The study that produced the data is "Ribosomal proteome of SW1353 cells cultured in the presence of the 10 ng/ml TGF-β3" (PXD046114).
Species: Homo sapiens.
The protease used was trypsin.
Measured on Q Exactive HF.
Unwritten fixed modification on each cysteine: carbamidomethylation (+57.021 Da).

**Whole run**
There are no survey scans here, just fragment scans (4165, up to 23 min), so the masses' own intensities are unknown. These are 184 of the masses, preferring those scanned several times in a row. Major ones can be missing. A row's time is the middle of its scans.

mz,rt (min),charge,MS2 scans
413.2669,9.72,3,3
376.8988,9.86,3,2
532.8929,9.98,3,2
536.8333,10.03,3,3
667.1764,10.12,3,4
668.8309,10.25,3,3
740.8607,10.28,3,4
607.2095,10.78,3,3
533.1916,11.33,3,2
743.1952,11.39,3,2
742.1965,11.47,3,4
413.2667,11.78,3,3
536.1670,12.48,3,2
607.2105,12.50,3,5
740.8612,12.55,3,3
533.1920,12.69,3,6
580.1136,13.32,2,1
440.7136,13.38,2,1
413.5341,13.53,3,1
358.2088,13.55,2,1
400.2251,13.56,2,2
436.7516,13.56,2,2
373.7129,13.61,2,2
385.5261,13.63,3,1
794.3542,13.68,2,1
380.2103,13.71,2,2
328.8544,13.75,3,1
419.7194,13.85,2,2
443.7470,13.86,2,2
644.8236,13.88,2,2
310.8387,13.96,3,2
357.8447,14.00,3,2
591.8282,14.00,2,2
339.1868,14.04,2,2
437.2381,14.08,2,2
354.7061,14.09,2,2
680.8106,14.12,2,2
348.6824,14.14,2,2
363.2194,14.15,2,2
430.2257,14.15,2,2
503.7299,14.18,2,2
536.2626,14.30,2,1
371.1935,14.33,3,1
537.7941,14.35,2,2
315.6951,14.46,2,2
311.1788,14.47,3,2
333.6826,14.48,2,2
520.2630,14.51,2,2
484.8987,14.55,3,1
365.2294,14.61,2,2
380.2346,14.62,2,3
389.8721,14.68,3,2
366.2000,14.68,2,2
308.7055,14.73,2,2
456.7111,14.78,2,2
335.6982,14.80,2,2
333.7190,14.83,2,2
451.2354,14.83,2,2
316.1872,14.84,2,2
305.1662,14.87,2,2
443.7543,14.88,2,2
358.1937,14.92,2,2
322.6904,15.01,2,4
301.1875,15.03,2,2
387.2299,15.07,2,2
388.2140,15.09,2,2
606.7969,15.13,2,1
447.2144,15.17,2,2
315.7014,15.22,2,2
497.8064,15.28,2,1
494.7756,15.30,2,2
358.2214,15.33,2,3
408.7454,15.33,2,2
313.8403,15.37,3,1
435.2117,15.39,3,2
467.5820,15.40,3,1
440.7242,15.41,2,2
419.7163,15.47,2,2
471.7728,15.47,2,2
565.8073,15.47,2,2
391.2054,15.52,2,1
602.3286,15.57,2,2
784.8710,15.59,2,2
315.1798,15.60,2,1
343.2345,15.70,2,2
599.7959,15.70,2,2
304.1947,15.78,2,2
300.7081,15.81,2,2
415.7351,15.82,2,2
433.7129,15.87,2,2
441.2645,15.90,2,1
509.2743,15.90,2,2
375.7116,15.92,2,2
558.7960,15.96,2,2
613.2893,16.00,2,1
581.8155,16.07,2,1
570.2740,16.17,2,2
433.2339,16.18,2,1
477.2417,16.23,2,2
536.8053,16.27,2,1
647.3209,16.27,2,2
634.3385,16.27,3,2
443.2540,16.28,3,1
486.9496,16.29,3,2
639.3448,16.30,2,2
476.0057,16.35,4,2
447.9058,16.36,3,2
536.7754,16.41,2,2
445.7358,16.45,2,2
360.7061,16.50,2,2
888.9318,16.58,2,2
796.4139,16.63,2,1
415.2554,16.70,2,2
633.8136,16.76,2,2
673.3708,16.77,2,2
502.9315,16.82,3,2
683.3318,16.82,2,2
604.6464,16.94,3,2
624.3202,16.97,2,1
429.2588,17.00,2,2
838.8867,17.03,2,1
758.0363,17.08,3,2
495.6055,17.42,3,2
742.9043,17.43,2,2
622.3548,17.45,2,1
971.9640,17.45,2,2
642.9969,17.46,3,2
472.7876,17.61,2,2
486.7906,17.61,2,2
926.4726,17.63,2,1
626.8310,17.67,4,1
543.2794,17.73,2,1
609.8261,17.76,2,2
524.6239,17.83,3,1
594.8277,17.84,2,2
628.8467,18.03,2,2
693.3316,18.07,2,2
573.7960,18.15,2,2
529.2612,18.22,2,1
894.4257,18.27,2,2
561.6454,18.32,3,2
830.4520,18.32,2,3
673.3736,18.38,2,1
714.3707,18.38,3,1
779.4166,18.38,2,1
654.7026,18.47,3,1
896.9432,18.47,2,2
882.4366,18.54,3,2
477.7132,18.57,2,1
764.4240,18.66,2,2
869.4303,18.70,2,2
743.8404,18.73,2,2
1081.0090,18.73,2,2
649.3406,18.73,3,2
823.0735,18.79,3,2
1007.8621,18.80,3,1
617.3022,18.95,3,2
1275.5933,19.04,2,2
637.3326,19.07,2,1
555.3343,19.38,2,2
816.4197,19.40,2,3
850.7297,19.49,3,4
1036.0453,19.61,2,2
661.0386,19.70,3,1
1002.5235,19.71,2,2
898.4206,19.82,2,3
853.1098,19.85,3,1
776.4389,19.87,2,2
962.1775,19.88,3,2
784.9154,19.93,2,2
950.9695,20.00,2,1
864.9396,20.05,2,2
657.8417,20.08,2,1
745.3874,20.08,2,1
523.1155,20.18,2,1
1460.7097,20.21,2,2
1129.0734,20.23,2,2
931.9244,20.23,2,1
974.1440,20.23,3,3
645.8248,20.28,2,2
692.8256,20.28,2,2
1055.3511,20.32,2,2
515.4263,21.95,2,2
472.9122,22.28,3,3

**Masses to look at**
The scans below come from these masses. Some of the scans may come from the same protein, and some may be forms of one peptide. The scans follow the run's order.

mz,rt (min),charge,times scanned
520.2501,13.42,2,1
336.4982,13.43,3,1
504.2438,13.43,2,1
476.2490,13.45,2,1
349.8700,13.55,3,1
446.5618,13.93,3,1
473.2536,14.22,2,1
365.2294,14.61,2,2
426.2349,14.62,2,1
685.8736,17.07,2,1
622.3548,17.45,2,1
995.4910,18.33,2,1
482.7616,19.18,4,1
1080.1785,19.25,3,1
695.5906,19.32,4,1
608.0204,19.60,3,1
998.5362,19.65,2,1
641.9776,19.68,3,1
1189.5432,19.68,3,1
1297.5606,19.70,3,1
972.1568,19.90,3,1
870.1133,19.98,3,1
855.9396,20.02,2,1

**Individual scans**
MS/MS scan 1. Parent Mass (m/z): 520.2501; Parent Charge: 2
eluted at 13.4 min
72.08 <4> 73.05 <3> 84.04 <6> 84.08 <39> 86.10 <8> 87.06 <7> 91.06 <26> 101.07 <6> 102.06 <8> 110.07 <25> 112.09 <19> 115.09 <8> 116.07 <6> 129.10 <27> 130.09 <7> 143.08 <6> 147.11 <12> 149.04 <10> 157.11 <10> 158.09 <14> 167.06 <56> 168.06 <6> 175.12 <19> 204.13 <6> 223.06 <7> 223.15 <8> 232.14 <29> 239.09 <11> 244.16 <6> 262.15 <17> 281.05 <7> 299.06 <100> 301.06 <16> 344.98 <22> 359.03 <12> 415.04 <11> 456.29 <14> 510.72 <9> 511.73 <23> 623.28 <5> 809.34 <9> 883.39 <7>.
Assigned peaks:
175.12  y1 +R
232.14  y2 +G
883.39  y8
623.28  b5
157.11  y1-H2O
158.09  y1-NH3
511.73  precursor-NH3++
84.04  immonium E-H2O
87.06  immonium N
102.06  immonium E
112.09  immonium R-NH3
Top candidate: RSYESANGR (0.98)
From: Putative RNA-binding protein Luc7-like 2 (LUC7L2, Q9Y383)

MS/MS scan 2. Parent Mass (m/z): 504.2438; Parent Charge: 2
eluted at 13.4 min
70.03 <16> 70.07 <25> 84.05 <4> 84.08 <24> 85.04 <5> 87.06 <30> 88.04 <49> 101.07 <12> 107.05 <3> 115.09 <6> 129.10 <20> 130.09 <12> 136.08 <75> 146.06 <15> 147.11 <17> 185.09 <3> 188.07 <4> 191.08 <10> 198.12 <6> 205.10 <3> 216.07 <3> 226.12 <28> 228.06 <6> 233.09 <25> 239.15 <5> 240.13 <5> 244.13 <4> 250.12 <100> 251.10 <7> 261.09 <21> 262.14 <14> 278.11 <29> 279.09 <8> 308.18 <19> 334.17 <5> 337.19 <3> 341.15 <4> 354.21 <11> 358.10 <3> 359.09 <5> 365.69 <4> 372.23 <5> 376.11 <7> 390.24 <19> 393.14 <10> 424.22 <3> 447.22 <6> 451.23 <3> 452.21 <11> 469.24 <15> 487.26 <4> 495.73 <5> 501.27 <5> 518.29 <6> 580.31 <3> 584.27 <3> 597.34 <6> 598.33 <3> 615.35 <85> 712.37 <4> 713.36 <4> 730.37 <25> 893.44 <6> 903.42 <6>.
Assigned peaks:
147.11  y1 +K
262.14  y2 +D
390.24  y3 +K
518.29  y4 +Q
615.35  y5 +P
308.18  y5++
730.37  y6 +D
365.69  y6++
893.44  y7 +Y
447.22  y7++
278.11  b2 +NY
393.14  b3 +D
129.10  y1-H2O
130.09  y1-NH3
244.13  y2-H2O
372.23  y3-H2O
501.27  y4-NH3
597.34  y5-H2O
261.09  b2-NH3
376.11  b3-NH3
87.06  a1
250.12  a2
495.73  precursor-NH3++
198.12  int PQ-CO
226.12  int PQ
341.15  int DPQ
354.21  int PQK
469.24  int DPQK
70.07  immonium P
84.05  immonium Q-NH3
84.08  immonium K-NH3
88.04  immonium D
101.07  immonium Q
136.08  immonium Y
Top candidate: NYDPQKDK (0.99)
From: Large ribosomal subunit protein uL1 (RPL10A, P62906)

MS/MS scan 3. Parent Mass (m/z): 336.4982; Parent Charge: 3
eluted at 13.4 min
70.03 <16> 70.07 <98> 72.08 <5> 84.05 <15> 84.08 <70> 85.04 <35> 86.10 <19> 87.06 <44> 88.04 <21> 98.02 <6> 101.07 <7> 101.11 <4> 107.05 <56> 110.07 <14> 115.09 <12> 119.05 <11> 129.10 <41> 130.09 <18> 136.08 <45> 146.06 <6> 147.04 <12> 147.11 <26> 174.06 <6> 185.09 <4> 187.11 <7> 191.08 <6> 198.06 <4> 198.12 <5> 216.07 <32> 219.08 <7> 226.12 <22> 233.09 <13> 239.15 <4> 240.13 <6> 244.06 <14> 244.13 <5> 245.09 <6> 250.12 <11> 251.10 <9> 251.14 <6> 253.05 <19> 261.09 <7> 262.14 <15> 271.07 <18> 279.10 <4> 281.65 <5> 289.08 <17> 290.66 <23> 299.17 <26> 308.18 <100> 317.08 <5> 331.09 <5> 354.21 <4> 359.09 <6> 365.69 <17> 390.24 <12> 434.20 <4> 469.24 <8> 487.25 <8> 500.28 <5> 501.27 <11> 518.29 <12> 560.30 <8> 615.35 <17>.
The same neutral mass as scan 2, in a different charge state and at about the same time. Shared peaks include that scan's y1, y2, y3, y4, y5, y5++ and y6++.
Assigned peaks:
147.11  y1 +K
262.14  y2 +D
390.24  y3 +K
518.29  y4 +Q
615.35  y5 +P
308.18  y5++
365.69  y6++ +D
129.10  y1-H2O
130.09  y1-NH3
244.13  y2-H2O
187.11  y3-NH3++
500.28  y4-H2O
501.27  y4-NH3
251.14  y4-NH3++
299.17  y5-H2O++
261.09  b2-NH3
87.06  a1
250.12  a2
198.12  int PQ-CO
226.12  int PQ
251.10  int YD-CO
279.10  int YD
354.21  int PQK
469.24  int DPQK
70.07  immonium P
84.05  immonium Q-NH3
84.08  immonium K-NH3
88.04  immonium D
101.07  immonium Q
101.11  immonium K
136.08  immonium Y
Top candidate: NYDPQKDK (0.99)
From: Large ribosomal subunit protein uL1 (RPL10A, P62906)

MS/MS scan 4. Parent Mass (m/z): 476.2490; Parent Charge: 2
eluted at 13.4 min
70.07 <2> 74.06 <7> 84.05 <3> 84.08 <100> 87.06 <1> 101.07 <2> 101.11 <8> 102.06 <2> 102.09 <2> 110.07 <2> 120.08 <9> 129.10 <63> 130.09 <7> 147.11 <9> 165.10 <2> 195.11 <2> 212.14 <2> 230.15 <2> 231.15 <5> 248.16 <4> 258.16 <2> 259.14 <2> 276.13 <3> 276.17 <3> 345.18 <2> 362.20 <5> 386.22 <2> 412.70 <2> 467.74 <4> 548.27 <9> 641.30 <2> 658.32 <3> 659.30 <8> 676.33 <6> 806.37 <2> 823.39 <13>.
Assigned peaks:
147.11  y1 +K
248.16  y2 +T
362.20  y3 +N
548.27  y5 +GE
676.33  y6 +Q
823.39  y7 +F
276.17  b2 +KF
129.10  y1-H2O
130.09  y1-NH3
230.15  y2-H2O
345.18  y3-NH3
658.32  y6-H2O
659.30  y6-NH3
806.37  y7-NH3
258.16  b2-H2O
259.14  b2-NH3
386.22  b3-H2O
101.11  a1
467.74  precursor-NH3++
74.06  immonium T
84.05  immonium E-H2O
84.08  immonium K-NH3
87.06  immonium N
101.07  immonium Q
102.06  immonium E
120.08  immonium F
Top candidate: KFQGENTK (0.99)
From: Coiled-coil domain-containing protein 124 (CCDC124, Q96CT7)

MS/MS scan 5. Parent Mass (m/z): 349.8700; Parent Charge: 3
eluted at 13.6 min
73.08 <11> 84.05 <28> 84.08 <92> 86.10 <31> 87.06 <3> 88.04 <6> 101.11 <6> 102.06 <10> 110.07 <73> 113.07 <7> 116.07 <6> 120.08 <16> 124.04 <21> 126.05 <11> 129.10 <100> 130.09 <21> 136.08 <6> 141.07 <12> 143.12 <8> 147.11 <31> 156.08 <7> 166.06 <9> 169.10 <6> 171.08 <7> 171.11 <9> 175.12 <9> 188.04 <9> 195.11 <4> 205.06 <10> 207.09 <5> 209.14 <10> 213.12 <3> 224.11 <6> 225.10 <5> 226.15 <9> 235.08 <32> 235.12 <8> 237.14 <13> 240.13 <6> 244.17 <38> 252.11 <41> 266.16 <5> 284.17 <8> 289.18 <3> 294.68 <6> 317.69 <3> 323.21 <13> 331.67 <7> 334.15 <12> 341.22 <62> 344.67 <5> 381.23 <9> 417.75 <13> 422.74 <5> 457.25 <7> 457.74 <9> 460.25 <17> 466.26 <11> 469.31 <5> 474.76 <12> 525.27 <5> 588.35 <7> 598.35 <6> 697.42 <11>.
Assigned peaks:
147.11  y1 +K
244.17  y2 +P
341.22  y3 +P
171.11  y3++
469.31  y4 +K
697.42  y6 +VE
417.75  y7++ +H
474.76  y8++ +N
129.10  y1-H2O
130.09  y1-NH3
226.15  y2-H2O
323.21  y3-H2O
466.26  y8-NH3++
334.15  b3-NH3
84.05  immonium E-H2O
84.08  immonium K-NH3
87.06  immonium N
101.11  immonium K
102.06  immonium E
110.07  immonium H
Top candidate: VNHVEKPPK (0.99)
From: Microtubule-associated protein 1B (MAP1B, P46821)

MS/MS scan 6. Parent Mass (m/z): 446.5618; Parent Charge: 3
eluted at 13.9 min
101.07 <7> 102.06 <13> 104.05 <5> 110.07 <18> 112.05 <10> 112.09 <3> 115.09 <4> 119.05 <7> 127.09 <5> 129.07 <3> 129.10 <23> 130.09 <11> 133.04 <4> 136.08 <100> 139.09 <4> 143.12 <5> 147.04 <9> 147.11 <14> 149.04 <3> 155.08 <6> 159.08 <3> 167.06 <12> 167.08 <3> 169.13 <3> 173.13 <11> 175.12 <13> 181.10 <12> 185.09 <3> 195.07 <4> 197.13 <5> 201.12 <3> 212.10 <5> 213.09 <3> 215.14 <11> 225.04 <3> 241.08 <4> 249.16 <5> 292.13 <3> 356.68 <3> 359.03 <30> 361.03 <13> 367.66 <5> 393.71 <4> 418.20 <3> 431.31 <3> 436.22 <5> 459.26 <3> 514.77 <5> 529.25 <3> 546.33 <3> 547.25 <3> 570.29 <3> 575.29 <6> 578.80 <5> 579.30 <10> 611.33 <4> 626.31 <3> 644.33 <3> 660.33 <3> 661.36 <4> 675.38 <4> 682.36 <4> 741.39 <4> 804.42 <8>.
Assigned peaks:
147.11  y1 +K
431.31  y3 +RK
546.33  y4 +D
675.38  y5 +E
804.42  y6 +E
459.26  y7++ +I
292.13  b2 +YQ
129.10  y1-H2O
130.09  y1-NH3
393.71  y6-H2O++
514.77  y8-H2O++
578.80  y9-H2O++
579.30  y9-NH3++
101.07  immonium Q
102.06  immonium E
112.09  immonium R-NH3
136.08  immonium Y
Top candidate: YQEIEEDRKK (0.99)
From: Coiled-coil domain-containing protein 9 (CCDC9, Q9Y3X0)

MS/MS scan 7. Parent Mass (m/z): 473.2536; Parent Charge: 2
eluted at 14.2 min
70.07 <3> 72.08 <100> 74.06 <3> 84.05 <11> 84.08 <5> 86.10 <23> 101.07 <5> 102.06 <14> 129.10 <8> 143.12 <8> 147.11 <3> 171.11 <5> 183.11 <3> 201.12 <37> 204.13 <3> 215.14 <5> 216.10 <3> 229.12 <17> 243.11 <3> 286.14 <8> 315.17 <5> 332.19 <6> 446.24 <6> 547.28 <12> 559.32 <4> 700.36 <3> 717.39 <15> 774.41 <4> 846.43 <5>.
Assigned peaks:
147.11  y1 +K
204.13  y2 +G
332.19  y3 +Q
446.24  y4 +N
547.28  y5 +T
717.39  y7 +GI
846.43  y8 +E
229.12  b2 +VE
286.14  b3 +G
129.10  y1-H2O
315.17  y3-NH3
700.36  y7-NH3
201.12  a2
143.12  int GI-CO
171.11  int GI
215.14  int IT
216.10  int TN
243.11  int NQ
72.08  immonium V
74.06  immonium T
84.05  immonium E-H2O
84.08  immonium K-NH3
86.10  immonium L/I
101.07  immonium Q
102.06  immonium E
Top candidate: VEGITNQGK (0.99)
From: Ribosome-binding protein 1 (RRBP1, Q9P2E9)

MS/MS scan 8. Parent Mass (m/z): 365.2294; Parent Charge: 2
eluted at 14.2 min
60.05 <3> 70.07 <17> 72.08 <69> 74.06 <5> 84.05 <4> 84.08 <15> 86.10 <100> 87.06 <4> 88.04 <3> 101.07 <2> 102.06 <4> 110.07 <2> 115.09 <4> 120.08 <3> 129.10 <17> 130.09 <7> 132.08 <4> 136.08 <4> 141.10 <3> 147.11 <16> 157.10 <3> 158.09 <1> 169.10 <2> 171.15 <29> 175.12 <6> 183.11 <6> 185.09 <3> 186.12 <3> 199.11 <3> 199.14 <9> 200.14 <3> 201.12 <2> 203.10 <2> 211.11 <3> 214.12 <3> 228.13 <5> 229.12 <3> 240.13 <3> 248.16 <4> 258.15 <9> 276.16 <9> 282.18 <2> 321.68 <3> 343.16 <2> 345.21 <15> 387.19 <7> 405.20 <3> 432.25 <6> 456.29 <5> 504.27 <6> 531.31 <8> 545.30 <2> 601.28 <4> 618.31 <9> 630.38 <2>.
Assigned peaks:
147.11  y1 +K
248.16  y2 +T
345.21  y3 +P
432.25  y4 +S
531.31  y5 +V
630.38  y6 +V
199.14  b2 +VV
129.10  y1-H2O
130.09  y1-NH3
171.15  a2
60.05  immonium S
70.07  immonium P
72.08  immonium V
74.06  immonium T
84.08  immonium K-NH3
Top candidate: VVVSPTK (0.99)
From: Nucleolin (NCL, P19338)

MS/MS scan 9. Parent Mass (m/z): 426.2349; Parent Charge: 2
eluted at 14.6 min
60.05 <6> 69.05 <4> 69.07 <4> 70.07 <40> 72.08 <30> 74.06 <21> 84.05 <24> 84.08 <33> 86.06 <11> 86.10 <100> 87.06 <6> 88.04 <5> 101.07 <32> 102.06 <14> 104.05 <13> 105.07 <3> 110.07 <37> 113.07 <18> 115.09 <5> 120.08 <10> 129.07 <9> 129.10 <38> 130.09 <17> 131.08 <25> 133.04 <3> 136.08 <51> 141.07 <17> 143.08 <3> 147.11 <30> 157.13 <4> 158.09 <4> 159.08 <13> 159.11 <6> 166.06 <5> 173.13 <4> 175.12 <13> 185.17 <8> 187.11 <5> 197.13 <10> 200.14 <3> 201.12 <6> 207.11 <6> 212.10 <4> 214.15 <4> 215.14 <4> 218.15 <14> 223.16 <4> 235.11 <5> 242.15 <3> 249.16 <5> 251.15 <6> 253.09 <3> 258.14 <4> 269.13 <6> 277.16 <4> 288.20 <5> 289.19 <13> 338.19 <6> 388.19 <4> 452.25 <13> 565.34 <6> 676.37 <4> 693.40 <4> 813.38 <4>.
Assigned peaks:
147.11  y1 +K
218.15  y2 +A
289.19  y3 +A
452.25  y4 +Y
565.34  y5 +I
693.40  y6 +Q
159.08  b2 +GT
129.10  y1-H2O
130.09  y1-NH3
200.14  y2-H2O
201.12  y2-NH3
676.37  y6-NH3
141.07  b2-H2O
269.13  b3-H2O
131.08  a2
74.06  immonium T
84.05  immonium Q-NH3
84.08  immonium K-NH3
86.10  immonium L/I
101.07  immonium Q
136.08  immonium Y
Top candidate: GTQIYAAK (0.99)
From: Activating signal cointegrator 1 complex subunit 3 (ASCC3, Q8N3C0)

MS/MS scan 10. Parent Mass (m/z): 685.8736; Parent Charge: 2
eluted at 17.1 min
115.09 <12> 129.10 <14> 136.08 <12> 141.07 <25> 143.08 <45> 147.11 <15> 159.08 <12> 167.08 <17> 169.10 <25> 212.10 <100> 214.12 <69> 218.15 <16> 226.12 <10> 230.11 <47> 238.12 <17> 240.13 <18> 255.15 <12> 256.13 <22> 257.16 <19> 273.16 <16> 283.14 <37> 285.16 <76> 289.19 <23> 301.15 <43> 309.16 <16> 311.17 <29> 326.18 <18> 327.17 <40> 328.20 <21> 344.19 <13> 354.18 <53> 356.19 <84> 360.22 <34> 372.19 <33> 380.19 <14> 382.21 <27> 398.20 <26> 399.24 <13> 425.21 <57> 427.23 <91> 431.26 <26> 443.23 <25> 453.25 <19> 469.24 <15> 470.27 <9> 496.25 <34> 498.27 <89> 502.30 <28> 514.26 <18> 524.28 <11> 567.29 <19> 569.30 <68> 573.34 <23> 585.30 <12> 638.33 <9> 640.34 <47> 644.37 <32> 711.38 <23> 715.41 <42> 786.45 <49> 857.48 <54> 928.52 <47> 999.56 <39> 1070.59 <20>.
Assigned peaks:
999.56  y8
1070.59  y9 +A
230.11  b2 +TQ
301.15  b3 +A
372.19  b4 +A
514.26  y4-NH3
212.10  b2-H2O
283.14  b3-H2O
354.18  b4-H2O
273.16  a3
344.19  a4
356.19  int QQV
Top candidate: TQAALQQVLNER (0.50)
From: Testis-expressed protein 13C (TEX13C, A0A0J9YWL9), if the peptide is right

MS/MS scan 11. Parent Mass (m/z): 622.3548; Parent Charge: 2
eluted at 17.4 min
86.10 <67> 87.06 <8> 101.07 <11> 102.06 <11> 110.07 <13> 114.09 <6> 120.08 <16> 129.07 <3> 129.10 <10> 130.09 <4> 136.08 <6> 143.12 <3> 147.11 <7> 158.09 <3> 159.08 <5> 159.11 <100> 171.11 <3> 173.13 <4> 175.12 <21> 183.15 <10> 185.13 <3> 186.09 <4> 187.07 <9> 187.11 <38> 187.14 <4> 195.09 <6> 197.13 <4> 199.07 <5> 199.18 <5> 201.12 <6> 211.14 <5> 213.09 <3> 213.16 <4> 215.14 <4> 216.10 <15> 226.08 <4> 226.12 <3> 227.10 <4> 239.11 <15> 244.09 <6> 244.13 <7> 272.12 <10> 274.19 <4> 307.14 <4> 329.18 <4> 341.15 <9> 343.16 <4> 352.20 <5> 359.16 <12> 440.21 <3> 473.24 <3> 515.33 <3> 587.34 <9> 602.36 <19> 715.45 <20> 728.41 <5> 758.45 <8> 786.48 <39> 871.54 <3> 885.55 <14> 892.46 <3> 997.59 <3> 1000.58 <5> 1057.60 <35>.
Assigned peaks:
175.12  y1 +R
274.19  y2 +V
515.33  y4 +QI
602.36  y5 +S
715.45  y6 +L
786.48  y7 +A
885.55  y8 +V
1000.58  y9 +D
1057.60  y10 +G
187.11  b2 +SV
244.13  b3 +G
359.16  b4 +D
158.09  y1-NH3
226.12  b3-H2O
341.15  b4-H2O
440.21  b5-H2O
159.11  a2
143.12  int VA-CO
171.11  int VA
173.13  int LS-CO
185.13  int AL
201.12  int LS
213.16  int IV
216.10  int SQ
272.12  int VGD
329.18  int LSQ
343.16  int GDVA
86.10  immonium L/I
101.07  immonium Q
Top candidate: SVGDVALSQIVR (0.99)
From: Activating signal cointegrator 1 complex subunit 3 (ASCC3, Q8N3C0)

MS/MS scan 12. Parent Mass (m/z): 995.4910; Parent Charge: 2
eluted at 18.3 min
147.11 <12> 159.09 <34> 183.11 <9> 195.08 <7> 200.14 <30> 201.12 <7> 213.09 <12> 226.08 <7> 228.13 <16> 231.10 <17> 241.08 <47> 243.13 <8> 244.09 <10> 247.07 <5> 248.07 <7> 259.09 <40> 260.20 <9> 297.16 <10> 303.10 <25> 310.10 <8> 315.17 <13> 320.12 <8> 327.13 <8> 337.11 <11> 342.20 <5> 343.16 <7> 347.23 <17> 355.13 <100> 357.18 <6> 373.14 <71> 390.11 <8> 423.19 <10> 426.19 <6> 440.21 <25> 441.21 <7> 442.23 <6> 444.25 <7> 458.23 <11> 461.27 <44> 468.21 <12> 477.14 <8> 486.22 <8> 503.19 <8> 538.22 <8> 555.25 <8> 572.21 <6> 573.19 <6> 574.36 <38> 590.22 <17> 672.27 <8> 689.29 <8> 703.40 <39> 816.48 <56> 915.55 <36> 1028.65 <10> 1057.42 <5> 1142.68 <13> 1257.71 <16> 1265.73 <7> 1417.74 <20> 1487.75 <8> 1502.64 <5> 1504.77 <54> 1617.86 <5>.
Assigned peaks:
147.11  y1 +K
260.20  y2 +L
347.23  y3 +S
461.27  y4 +N
574.36  y5 +I
703.40  y6 +E
816.48  y7 +L
915.55  y8 +V
1028.65  y9 +L
1142.68  y10 +N
1257.71  y11 +D
1417.74  y12 +C
1504.77  y13 +S
1617.86  y14 +I
259.09  b2 +EE
373.14  b3 +N
486.22  b4 +I
1487.75  y13-NH3
241.08  b2-H2O
355.13  b3-H2O
468.21  b4-H2O
555.25  b5-H2O
1057.42  b9-H2O
231.10  a2
458.23  a4
183.11  int IS-H2O
200.14  int NI-CO
201.12  int IS
226.08  int EN-H2O
228.13  int NI
243.13  int LE
244.09  int EN
248.07  int SC
297.16  int NIS-H2O
315.17  int NIS
342.20  int VLE
343.16  int DNL
357.18  int ENI
390.11  int CDN
477.14  int SCDN
503.19  int CDNL
Top candidate: EENISCDNLVLEINSLK (0.99)
From: Translation initiation factor eIF2B subunit epsilon (EIF2B5, Q13144)

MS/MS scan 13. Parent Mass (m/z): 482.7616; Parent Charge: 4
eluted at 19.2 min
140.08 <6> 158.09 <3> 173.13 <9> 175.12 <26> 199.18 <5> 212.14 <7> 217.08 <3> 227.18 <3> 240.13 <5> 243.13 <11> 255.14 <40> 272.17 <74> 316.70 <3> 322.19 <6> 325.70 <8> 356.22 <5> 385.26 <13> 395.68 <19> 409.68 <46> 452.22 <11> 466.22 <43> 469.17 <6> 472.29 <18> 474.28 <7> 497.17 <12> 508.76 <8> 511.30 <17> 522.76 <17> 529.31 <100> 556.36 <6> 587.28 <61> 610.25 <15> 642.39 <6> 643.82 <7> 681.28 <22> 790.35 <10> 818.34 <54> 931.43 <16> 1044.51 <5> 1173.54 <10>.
Assigned peaks:
175.12  y1 +R
272.17  y2 +P
385.26  y3 +I
472.29  y4 +S
529.31  y5 +G
642.39  y6 +L
497.17  b4
610.25  b5 +I
681.28  b6 +A
818.34  b7 +H
409.68  b7++
931.43  b8 +I
466.22  b8++
1044.51  b9 +I
522.76  b9++
587.28  b10++ +E
643.82  b11++ +L
158.09  y1-NH3
255.14  y2-NH3
511.30  y5-H2O
217.08  a2
469.17  a4
790.35  a7
199.18  int II-CO
227.18  int II
243.13  int IE
322.19  int HIA
356.22  int IIE
Top candidate: DEDHIAHIIELLGSIPR (0.99)
From: SRSF protein kinase 2 (SRPK2, P78362)

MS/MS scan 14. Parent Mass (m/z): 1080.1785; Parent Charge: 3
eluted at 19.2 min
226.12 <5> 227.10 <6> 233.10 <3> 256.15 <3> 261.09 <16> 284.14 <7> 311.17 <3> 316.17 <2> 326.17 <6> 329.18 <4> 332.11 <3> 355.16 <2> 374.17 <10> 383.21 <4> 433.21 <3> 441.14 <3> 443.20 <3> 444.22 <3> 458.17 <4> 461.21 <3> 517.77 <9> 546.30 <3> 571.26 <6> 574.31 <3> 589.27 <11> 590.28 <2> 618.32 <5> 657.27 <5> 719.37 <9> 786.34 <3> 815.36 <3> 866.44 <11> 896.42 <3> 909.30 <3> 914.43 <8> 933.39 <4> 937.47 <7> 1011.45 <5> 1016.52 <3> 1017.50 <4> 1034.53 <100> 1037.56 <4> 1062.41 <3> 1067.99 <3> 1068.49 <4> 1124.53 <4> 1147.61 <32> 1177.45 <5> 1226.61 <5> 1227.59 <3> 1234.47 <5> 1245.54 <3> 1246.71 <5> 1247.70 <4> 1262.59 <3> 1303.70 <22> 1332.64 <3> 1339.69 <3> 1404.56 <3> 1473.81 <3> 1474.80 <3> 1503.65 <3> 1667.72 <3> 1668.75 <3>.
Assigned peaks:
618.32  y5
719.37  y6 +T
866.44  y7 +F
937.47  y8 +A
1034.53  y9 +P
517.77  y9++
1147.61  y10 +L
574.31  y10++
1303.70  y12 +GV
1473.81  y14 +GL
261.09  b2 +ME
374.17  b3 +L
461.21  b4 +S
589.27  b5 +Q
815.36  b7 +PE
914.43  b8 +V
1245.54  b11 +SED
1016.52  y9-H2O
1017.50  y9-NH3
443.20  b4-H2O
571.26  b5-H2O
896.42  b8-H2O
1503.65  b13-H2O
233.10  a2
433.21  a4
226.12  int QP
227.10  int PE
311.17  int LSQ-H2O
316.17  int PAF
326.17  int PEV
329.18  int LSQ
332.11  int SED
355.16  int QPE
657.27  int PEVSED
Top candidate: MELSQPEVSEDFEEDGLGVLPAFTSNLER (0.99)
From: Protein mono-ADP-ribosyltransferase PARP4 (PARP4, Q9UKK3)

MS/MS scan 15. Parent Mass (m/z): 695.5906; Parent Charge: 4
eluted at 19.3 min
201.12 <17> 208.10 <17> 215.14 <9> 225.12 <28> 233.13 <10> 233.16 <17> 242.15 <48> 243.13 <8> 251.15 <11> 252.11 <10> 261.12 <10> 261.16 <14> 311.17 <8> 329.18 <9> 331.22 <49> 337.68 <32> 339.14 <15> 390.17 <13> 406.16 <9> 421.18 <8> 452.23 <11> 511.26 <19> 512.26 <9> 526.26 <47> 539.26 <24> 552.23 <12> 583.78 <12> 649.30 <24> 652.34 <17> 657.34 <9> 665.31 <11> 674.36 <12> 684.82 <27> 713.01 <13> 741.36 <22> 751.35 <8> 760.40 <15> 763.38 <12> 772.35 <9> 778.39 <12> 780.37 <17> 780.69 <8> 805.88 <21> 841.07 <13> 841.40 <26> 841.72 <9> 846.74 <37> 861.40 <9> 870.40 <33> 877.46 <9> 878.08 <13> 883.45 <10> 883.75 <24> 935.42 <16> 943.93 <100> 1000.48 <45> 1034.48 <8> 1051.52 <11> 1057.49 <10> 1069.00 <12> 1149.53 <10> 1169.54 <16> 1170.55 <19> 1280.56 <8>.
Assigned peaks:
331.22  y2 +RR
674.36  y5 +EVD
337.68  y5++
1051.52  y8 +VYD
526.26  y8++
583.78  y9++ +D
649.30  y10++ +M
684.82  y11++ +A
741.36  y12++ +L
805.88  y13++ +E
870.40  y14++ +E
943.93  y15++ +F
1000.48  y16++ +L
1069.00  y17++ +H
713.01  y17+++
1169.54  y19++ +SN
846.74  y21+++ +SL
242.15  b2 +LQ
329.18  b3 +S
657.34  y5-NH3
772.35  y6-NH3
935.42  y7-NH3
1034.48  y8-NH3
1280.56  y10-NH3
861.40  y14-H2O++
225.12  b2-NH3
311.17  b3-H2O
763.38  b7-NH3
201.12  int SL
233.16  int LF-CO
251.15  int HL
252.11  int NH
261.16  int LF
339.14  int SNH
406.16  int FEE
452.23  int LSNH
Top candidate: LQSLSNHLFEELAMDVYDEVDRR (0.99)
From: ARF GTPase-activating protein GIT2 (GIT2, Q14161)

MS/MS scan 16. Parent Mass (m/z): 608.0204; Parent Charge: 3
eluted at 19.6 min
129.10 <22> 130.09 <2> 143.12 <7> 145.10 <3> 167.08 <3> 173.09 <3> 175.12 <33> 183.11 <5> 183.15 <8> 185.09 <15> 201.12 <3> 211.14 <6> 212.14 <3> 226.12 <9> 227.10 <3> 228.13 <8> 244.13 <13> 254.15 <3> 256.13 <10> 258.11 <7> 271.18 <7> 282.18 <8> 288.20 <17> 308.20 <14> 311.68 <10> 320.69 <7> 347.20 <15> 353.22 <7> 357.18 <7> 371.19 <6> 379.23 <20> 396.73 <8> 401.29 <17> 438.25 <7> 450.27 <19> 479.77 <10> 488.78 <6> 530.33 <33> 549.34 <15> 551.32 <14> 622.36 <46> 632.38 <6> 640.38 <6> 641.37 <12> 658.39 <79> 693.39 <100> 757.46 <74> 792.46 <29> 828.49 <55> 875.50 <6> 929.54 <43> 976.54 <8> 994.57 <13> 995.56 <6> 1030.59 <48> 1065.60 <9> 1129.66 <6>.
Assigned peaks:
175.12  y1 +R
288.20  y2 +L
401.29  y3 +L
530.33  y4 +E
658.39  y5 +Q
757.46  y6 +V
379.23  y6++
828.49  y7 +A
929.54  y8 +T
1030.59  y9 +T
1129.66  y10 +V
244.13  b2 +KD
551.32  b5 +PPL
622.36  b6 +A
311.68  b6++
693.39  b7 +A
347.20  b7++
792.46  b8 +V
396.73  b8++
1065.60  b11 +TTA
271.18  y2-NH3
640.38  y5-H2O
641.37  y5-NH3
320.69  y5-H2O++
226.12  b2-H2O
227.10  b2-NH3
875.50  b9-H2O
438.25  b9-H2O++
976.54  b10-H2O
488.78  b10-H2O++
145.10  int TA-CO
173.09  int TA
183.11  int VT-H2O
183.15  int PL-CO
201.12  int VT
211.14  int PL
228.13  int VQ
258.11  int QE
282.18  int PLA
308.20  int PPL
353.22  int PLAA
357.18  int VQE
371.19  int QEL
450.27  int PPLAA
549.34  int PPLAAV
Top candidate: KDPPLAAVTTAVQELLR (0.99)
From: Superkiller complex protein 2 (SKIC2, Q15477)

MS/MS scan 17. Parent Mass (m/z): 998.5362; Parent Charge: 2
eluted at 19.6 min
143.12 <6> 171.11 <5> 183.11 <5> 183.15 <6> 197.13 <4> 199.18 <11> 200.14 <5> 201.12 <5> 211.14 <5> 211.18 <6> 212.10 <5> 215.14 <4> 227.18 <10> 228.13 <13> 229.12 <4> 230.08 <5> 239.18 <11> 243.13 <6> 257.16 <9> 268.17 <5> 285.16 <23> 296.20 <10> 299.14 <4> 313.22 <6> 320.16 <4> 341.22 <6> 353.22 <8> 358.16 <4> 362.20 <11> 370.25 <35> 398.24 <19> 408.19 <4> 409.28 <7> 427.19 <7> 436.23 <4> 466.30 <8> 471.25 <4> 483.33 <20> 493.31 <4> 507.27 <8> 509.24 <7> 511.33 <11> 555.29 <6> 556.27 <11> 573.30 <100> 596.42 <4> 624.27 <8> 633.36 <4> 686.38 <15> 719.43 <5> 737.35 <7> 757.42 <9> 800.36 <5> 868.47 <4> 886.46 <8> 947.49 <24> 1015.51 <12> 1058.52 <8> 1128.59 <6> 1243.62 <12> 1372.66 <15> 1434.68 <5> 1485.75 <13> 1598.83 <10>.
Assigned peaks:
362.20  y3 +SQK
573.30  y5 +PN
686.38  y6 +L
757.42  y7 +A
886.46  y8 +E
1015.51  y9 +E
1128.59  y10 +I
1243.62  y11 +D
1372.66  y12 +E
1485.75  y13 +L
1598.83  y14 +L
171.11  b2 +GL
228.13  b3 +G
285.16  b4 +G
398.24  b5 +I
511.33  b6 +L
257.16  y2-H2O
555.29  y5-H2O
556.27  y5-NH3
493.31  b6-H2O
143.12  a2
200.14  a3
370.25  a5
483.33  a6
183.15  int LP-CO
199.18  int IL-CO
201.12  int DI-CO
211.14  int LP
212.10  int PN
227.18  int IL
229.12  int DI
243.13  int LE
299.14  int PNS
341.22  int LGGI
358.16  int LED
427.19  int PNSQ
471.25  int LLED
Top candidate: GLGGILLEDIEEALPNSQK (0.99)
From: Transcription initiation factor IIE subunit beta (GTF2E2, P29084)
Apparently also in the isolation window: ITAFVPNDGCLNFIEENDEVLVAGFGR, charge 3, m/z 999.49; its peaks: b2 215.14, y4 436.23, y5 507.27, y7 719.43, y13 1434.68

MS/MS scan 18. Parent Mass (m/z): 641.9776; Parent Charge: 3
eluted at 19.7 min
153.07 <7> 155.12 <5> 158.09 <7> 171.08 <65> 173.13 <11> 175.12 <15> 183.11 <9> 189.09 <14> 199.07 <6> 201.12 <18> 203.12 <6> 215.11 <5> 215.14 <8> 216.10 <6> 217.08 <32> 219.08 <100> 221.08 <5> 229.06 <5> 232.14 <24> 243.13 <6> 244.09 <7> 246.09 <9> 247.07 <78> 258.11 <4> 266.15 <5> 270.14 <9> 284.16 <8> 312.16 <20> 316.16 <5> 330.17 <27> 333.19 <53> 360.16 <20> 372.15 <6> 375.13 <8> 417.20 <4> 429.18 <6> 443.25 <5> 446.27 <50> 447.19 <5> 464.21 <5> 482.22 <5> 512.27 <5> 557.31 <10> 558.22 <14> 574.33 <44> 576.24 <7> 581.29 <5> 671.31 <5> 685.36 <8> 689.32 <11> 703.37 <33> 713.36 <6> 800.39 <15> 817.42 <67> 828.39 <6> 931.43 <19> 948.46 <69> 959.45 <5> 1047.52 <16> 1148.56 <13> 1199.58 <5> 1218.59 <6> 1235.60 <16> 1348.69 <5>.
Assigned peaks:
175.12  y1 +R
232.14  y2 +G
333.19  y3 +T
446.27  y4 +I
574.33  y5 +Q
703.37  y6 +E
817.42  y7 +N
948.46  y8 +M
1047.52  y9 +V
1148.56  y10 +T
1235.60  y11 +S
1348.69  y12 +L
247.07  b2 +DM
360.16  b3 +L
447.19  b4 +S
576.24  b5 +E
689.32  b6 +L
158.09  y1-NH3
215.11  y2-NH3
316.16  y3-NH3
557.31  y5-NH3
685.36  y6-H2O
800.39  y7-NH3
931.43  y8-NH3
1218.59  y11-NH3
229.06  b2-H2O
429.18  b4-H2O
558.22  b5-H2O
671.31  b6-H2O
219.08  a2
171.08  int ST-H2O
173.13  int LS-CO
183.11  int LS-H2O
189.09  int ST
199.07  int SE-H2O
201.12  int LS
215.14  int IT
216.10  int NE-CO
217.08  int SE
243.13  int EL
244.09  int NE
246.09  int MN
258.11  int EQ
312.16  int LSE-H2O
330.17  int LSE
372.15  int NEQ
375.13  int MNE
417.20  int SELS
443.25  int LSEL
Top candidate: DMLSELSTVMNEQITGR (0.99)
From: Dedicator of cytokinesis protein 10 (DOCK10, Q96BY6)

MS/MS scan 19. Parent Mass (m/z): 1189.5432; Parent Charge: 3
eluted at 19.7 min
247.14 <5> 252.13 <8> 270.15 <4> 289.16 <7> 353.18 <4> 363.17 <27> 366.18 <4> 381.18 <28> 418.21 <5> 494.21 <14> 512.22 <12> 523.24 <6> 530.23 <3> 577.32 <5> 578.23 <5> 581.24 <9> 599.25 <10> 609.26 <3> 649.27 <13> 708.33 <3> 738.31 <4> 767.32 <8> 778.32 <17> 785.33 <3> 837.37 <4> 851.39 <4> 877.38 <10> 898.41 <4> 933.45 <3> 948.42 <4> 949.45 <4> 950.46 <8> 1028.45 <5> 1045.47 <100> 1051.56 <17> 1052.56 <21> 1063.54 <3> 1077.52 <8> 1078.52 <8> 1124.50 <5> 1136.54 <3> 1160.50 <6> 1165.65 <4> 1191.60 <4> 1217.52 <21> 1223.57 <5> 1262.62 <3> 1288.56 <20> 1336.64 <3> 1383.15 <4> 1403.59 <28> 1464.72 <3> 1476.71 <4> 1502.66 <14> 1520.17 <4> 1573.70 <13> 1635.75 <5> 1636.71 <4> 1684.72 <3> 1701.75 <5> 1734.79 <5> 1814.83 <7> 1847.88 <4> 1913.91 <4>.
Assigned peaks:
289.16  y2 +NR
418.21  y3 +E
578.23  y4 +C
649.27  y5 +A
778.32  y6 +E
877.38  y7 +V
948.42  y8 +A
523.24  y9++ +P
1160.50  y10 +D
1217.52  y11 +G
609.26  y11++
1403.59  y13 +DA
1502.66  y14 +V
1573.70  y15 +A
1701.75  y16 +Q
1814.83  y17 +L
1913.91  y18 +V
530.23  b5
1045.47  b9
1288.56  b11 +EN
933.45  b16++
1028.45  y9-NH3
1684.72  y16-NH3
381.18  b4-H2O
512.22  b5-H2O
599.25  b6-H2O
785.33  b7-H2O
898.41  b8-H2O
1636.71  b14-NH3
1734.79  b15-H2O
1847.88  b16-H2O
270.15  a3
366.18  int VHE
Top candidate: EPATMSWLEENVHEVLQAVDAGDPAVEACENR (0.99)
From: Ribosome quality control complex subunit TCF25 (TCF25, Q9BQ70)

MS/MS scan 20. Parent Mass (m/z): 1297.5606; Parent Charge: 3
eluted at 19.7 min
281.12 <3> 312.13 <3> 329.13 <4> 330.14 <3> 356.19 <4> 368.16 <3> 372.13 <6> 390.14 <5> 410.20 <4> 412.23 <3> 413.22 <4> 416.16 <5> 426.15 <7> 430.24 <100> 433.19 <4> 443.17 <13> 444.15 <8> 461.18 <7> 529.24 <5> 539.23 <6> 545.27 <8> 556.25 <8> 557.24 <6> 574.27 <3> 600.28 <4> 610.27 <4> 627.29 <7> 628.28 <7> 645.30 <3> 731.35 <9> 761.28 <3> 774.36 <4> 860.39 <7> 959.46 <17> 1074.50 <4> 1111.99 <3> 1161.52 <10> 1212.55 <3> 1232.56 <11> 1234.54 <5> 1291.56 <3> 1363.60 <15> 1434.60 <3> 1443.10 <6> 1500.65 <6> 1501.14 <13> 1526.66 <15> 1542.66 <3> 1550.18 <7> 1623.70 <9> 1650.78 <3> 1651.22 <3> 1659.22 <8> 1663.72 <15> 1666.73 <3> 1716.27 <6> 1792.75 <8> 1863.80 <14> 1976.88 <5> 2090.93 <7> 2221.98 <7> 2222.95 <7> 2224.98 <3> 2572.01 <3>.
Assigned peaks:
430.24  y4
545.27  y5 +D
731.35  y6 +W
860.39  y7 +E
959.46  y8 +V
1074.50  y9 +D
1161.52  y10 +S
1232.56  y11 +A
1363.60  y12 +M
1526.66  y13 +Y
1663.72  y14 +H
1792.75  y15 +E
1863.80  y16 +A
1976.88  y17 +I
2090.93  y18 +N
2221.98  y19 +M
1291.56  y22++ +CTV
1443.10  y25++ +TSD
1500.65  y26++ +D
1550.18  y27++ +V
1623.70  y28++ +F
1659.22  y29++ +A
390.14  b4
461.18  b5 +A
574.27  b6 +L
645.30  b7 +A
412.23  y4-H2O
413.22  y4-NH3
529.24  y9-NH3++
1434.60  y25-NH3++
372.13  b4-H2O
443.17  b5-H2O
444.15  b5-NH3
556.25  b6-H2O
557.24  b6-NH3
627.29  b7-H2O
628.28  b7-NH3
774.36  b8-H2O
433.19  a5
356.19  int NGAL
Top candidate: SMNGALAFVDTSDCTVMNIAEHYMASDVEWDPTGR (0.99)
From: Eukaryotic translation initiation factor 3 subunit B (EIF3B, P55884)

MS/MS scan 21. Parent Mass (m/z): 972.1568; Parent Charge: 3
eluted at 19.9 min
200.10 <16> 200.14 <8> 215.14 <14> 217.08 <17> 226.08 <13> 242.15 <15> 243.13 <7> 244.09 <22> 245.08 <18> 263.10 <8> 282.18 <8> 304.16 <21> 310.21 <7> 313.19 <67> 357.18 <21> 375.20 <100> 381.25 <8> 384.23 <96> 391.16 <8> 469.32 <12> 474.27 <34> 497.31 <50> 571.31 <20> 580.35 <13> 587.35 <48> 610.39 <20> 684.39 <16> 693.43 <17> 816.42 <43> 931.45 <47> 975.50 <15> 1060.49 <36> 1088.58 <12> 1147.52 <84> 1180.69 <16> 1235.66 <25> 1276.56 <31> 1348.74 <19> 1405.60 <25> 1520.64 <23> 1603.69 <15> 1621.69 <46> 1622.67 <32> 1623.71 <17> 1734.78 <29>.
Assigned peaks:
304.16  y2 +ER
375.20  y3 +A
474.27  y4 +V
587.35  y5 +L
816.42  y7 +ND
931.45  y8 +D
1060.49  y9 +E
1147.52  y10 +S
1276.56  y11 +E
1405.60  y12 +E
1520.64  y13 +D
1621.69  y14 +T
1734.78  y15 +L
313.19  b3 +ALQ
384.23  b4 +A
497.31  b5 +I
610.39  b6 +I
1180.69  b11
1603.69  y14-H2O
693.43  b7-H2O
469.32  a5
200.10  int QA
215.14  int IT
217.08  int TD
226.08  int EN-H2O
242.15  int LQ
243.13  int LE
244.09  int EN
245.08  int DE
357.18  int LEN
Top candidate: ALQAIITLENILTDEESEDNDLVAER (0.99)
From: Testis-expressed protein 11 (TEX11, Q8IYF3)

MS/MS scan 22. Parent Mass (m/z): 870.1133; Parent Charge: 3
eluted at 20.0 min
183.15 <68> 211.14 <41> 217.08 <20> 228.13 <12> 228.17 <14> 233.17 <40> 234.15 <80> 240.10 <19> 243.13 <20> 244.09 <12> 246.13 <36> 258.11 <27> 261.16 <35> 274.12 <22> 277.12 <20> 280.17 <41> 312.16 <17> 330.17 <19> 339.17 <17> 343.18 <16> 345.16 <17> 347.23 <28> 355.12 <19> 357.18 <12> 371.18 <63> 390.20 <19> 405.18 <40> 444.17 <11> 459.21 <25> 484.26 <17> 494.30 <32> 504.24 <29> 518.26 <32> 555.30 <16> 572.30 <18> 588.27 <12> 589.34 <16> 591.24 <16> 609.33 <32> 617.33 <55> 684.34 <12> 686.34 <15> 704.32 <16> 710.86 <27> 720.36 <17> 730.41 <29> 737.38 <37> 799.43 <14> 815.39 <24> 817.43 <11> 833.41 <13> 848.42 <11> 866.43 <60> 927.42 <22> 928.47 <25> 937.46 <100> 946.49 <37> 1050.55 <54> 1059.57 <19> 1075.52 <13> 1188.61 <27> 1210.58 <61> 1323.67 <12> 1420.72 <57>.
Assigned peaks:
234.15  y2 +SK
347.23  y3 +I
494.30  y4 +F
609.33  y5 +D
737.38  y6 +Q
866.43  y7 +E
937.46  y8 +A
1050.55  y9 +L
1210.58  y10 +C
1323.67  y11 +L
1420.72  y12 +P
710.86  y12++
261.16  b2 +IF
390.20  b3 +E
518.26  b4 +Q
617.33  b5 +V
730.41  b6 +L
946.49  b8 +SE
1059.57  b9 +L
1188.61  b10 +E
720.36  y6-NH3
848.42  y7-H2O
799.43  b7-H2O
233.17  a2
183.15  int PL-CO
211.14  int PL
217.08  int SE
228.13  int QV
240.10  int EQ-H2O
243.13  int EL
244.09  int QD
246.13  int LC-CO
258.11  int EQ
274.12  int LC
277.12  int FE
312.16  int LSE-H2O
330.17  int LSE
339.17  int EQV-H2O
357.18  int EQV
371.18  int PLC
405.18  int FEQ
444.17  int AEQD
484.26  int PLCL
555.30  int PLCLA
684.34  int PLCLAE
Top candidate: IFEQVLSELEPLCLAEQDFISK (0.99)
From: Exocyst complex component 1 (EXOC1, Q9NV70)

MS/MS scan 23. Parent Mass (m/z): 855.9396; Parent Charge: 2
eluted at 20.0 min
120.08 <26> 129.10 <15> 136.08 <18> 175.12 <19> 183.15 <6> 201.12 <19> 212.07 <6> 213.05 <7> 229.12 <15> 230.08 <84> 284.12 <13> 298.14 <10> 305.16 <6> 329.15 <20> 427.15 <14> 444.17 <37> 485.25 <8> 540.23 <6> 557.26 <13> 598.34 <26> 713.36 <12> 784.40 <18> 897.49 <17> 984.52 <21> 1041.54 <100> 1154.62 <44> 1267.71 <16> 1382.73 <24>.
Assigned peaks:
175.12  y1 +R
485.25  y3 +YF
598.34  y4 +L
713.36  y5 +D
784.40  y6 +A
897.49  y7 +L
984.52  y8 +S
1041.54  y9 +G
1154.62  y10 +L
1267.71  y11 +L
1382.73  y12 +D
230.08  b2 +DN
329.15  b3 +V
444.17  b4 +D
557.26  b5 +L
305.16  y2-NH3
212.07  b2-H2O
213.05  b2-NH3
427.15  b4-NH3
540.23  b5-NH3
201.12  int SL
229.12  int DL
120.08  immonium F
136.08  immonium Y
Top candidate: DNVDLLGSLADLYFR (0.99)
From: Anaphase-promoting complex subunit 7 (ANAPC7, Q9UJX3)

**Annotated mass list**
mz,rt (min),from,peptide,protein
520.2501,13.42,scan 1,RSYESANGR,LUC7L2
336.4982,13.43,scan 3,NYDPQKDK,RPL10A
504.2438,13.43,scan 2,NYDPQKDK,RPL10A
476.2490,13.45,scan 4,KFQGENTK,CCDC124
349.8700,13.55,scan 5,VNHVEKPPK,MAP1B
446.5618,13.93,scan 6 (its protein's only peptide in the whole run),YQEIEEDRKK,CCDC9 (rests on one peptide)
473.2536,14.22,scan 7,VEGITNQGK,RRBP1
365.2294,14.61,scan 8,VVVSPTK,NCL
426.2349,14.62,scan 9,GTQIYAAK,ASCC3
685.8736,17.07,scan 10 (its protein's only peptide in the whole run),TQAALQQVLNER (uncertain),"TEX13C, if the peptide is right (rests on one peptide)"
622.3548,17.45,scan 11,SVGDVALSQIVR,ASCC3
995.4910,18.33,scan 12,EENISCDNLVLEINSLK,EIF2B5
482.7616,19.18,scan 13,DEDHIAHIIELLGSIPR,SRPK2
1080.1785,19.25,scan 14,MELSQPEVSEDFEEDGLGVLPAFTSNLER,PARP4
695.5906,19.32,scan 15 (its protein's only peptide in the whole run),LQSLSNHLFEELAMDVYDEVDRR,GIT2 (rests on one peptide)
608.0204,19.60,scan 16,KDPPLAAVTTAVQELLR,SKIC2
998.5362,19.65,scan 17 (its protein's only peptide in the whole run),GLGGILLEDIEEALPNSQK,GTF2E2 (rests on one peptide)
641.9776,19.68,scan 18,DMLSELSTVMNEQITGR,DOCK10
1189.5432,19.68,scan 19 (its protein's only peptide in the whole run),EPATMSWLEENVHEVLQAVDAGDPAVEACENR,TCF25 (rests on one peptide)
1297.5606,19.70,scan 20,SMNGALAFVDTSDCTVMNIAEHYMASDVEWDPTGR,EIF3B
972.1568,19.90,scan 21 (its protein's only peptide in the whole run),ALQAIITLENILTDEESEDNDLVAER,TEX11 (rests on one peptide)
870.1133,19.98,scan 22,IFEQVLSELEPLCLAEQDFISK,EXOC1
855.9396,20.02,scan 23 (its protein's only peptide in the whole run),DNVDLLGSLADLYFR,ANAPC7 (rests on one peptide)

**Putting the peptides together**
- Scans 9 and 11: 2 peptides of Activating signal cointegrator 1 complex subunit 3 (ASCC3, Q8N3C0). These scans cover residues 595-606 and 827-834 of its 2202 residues.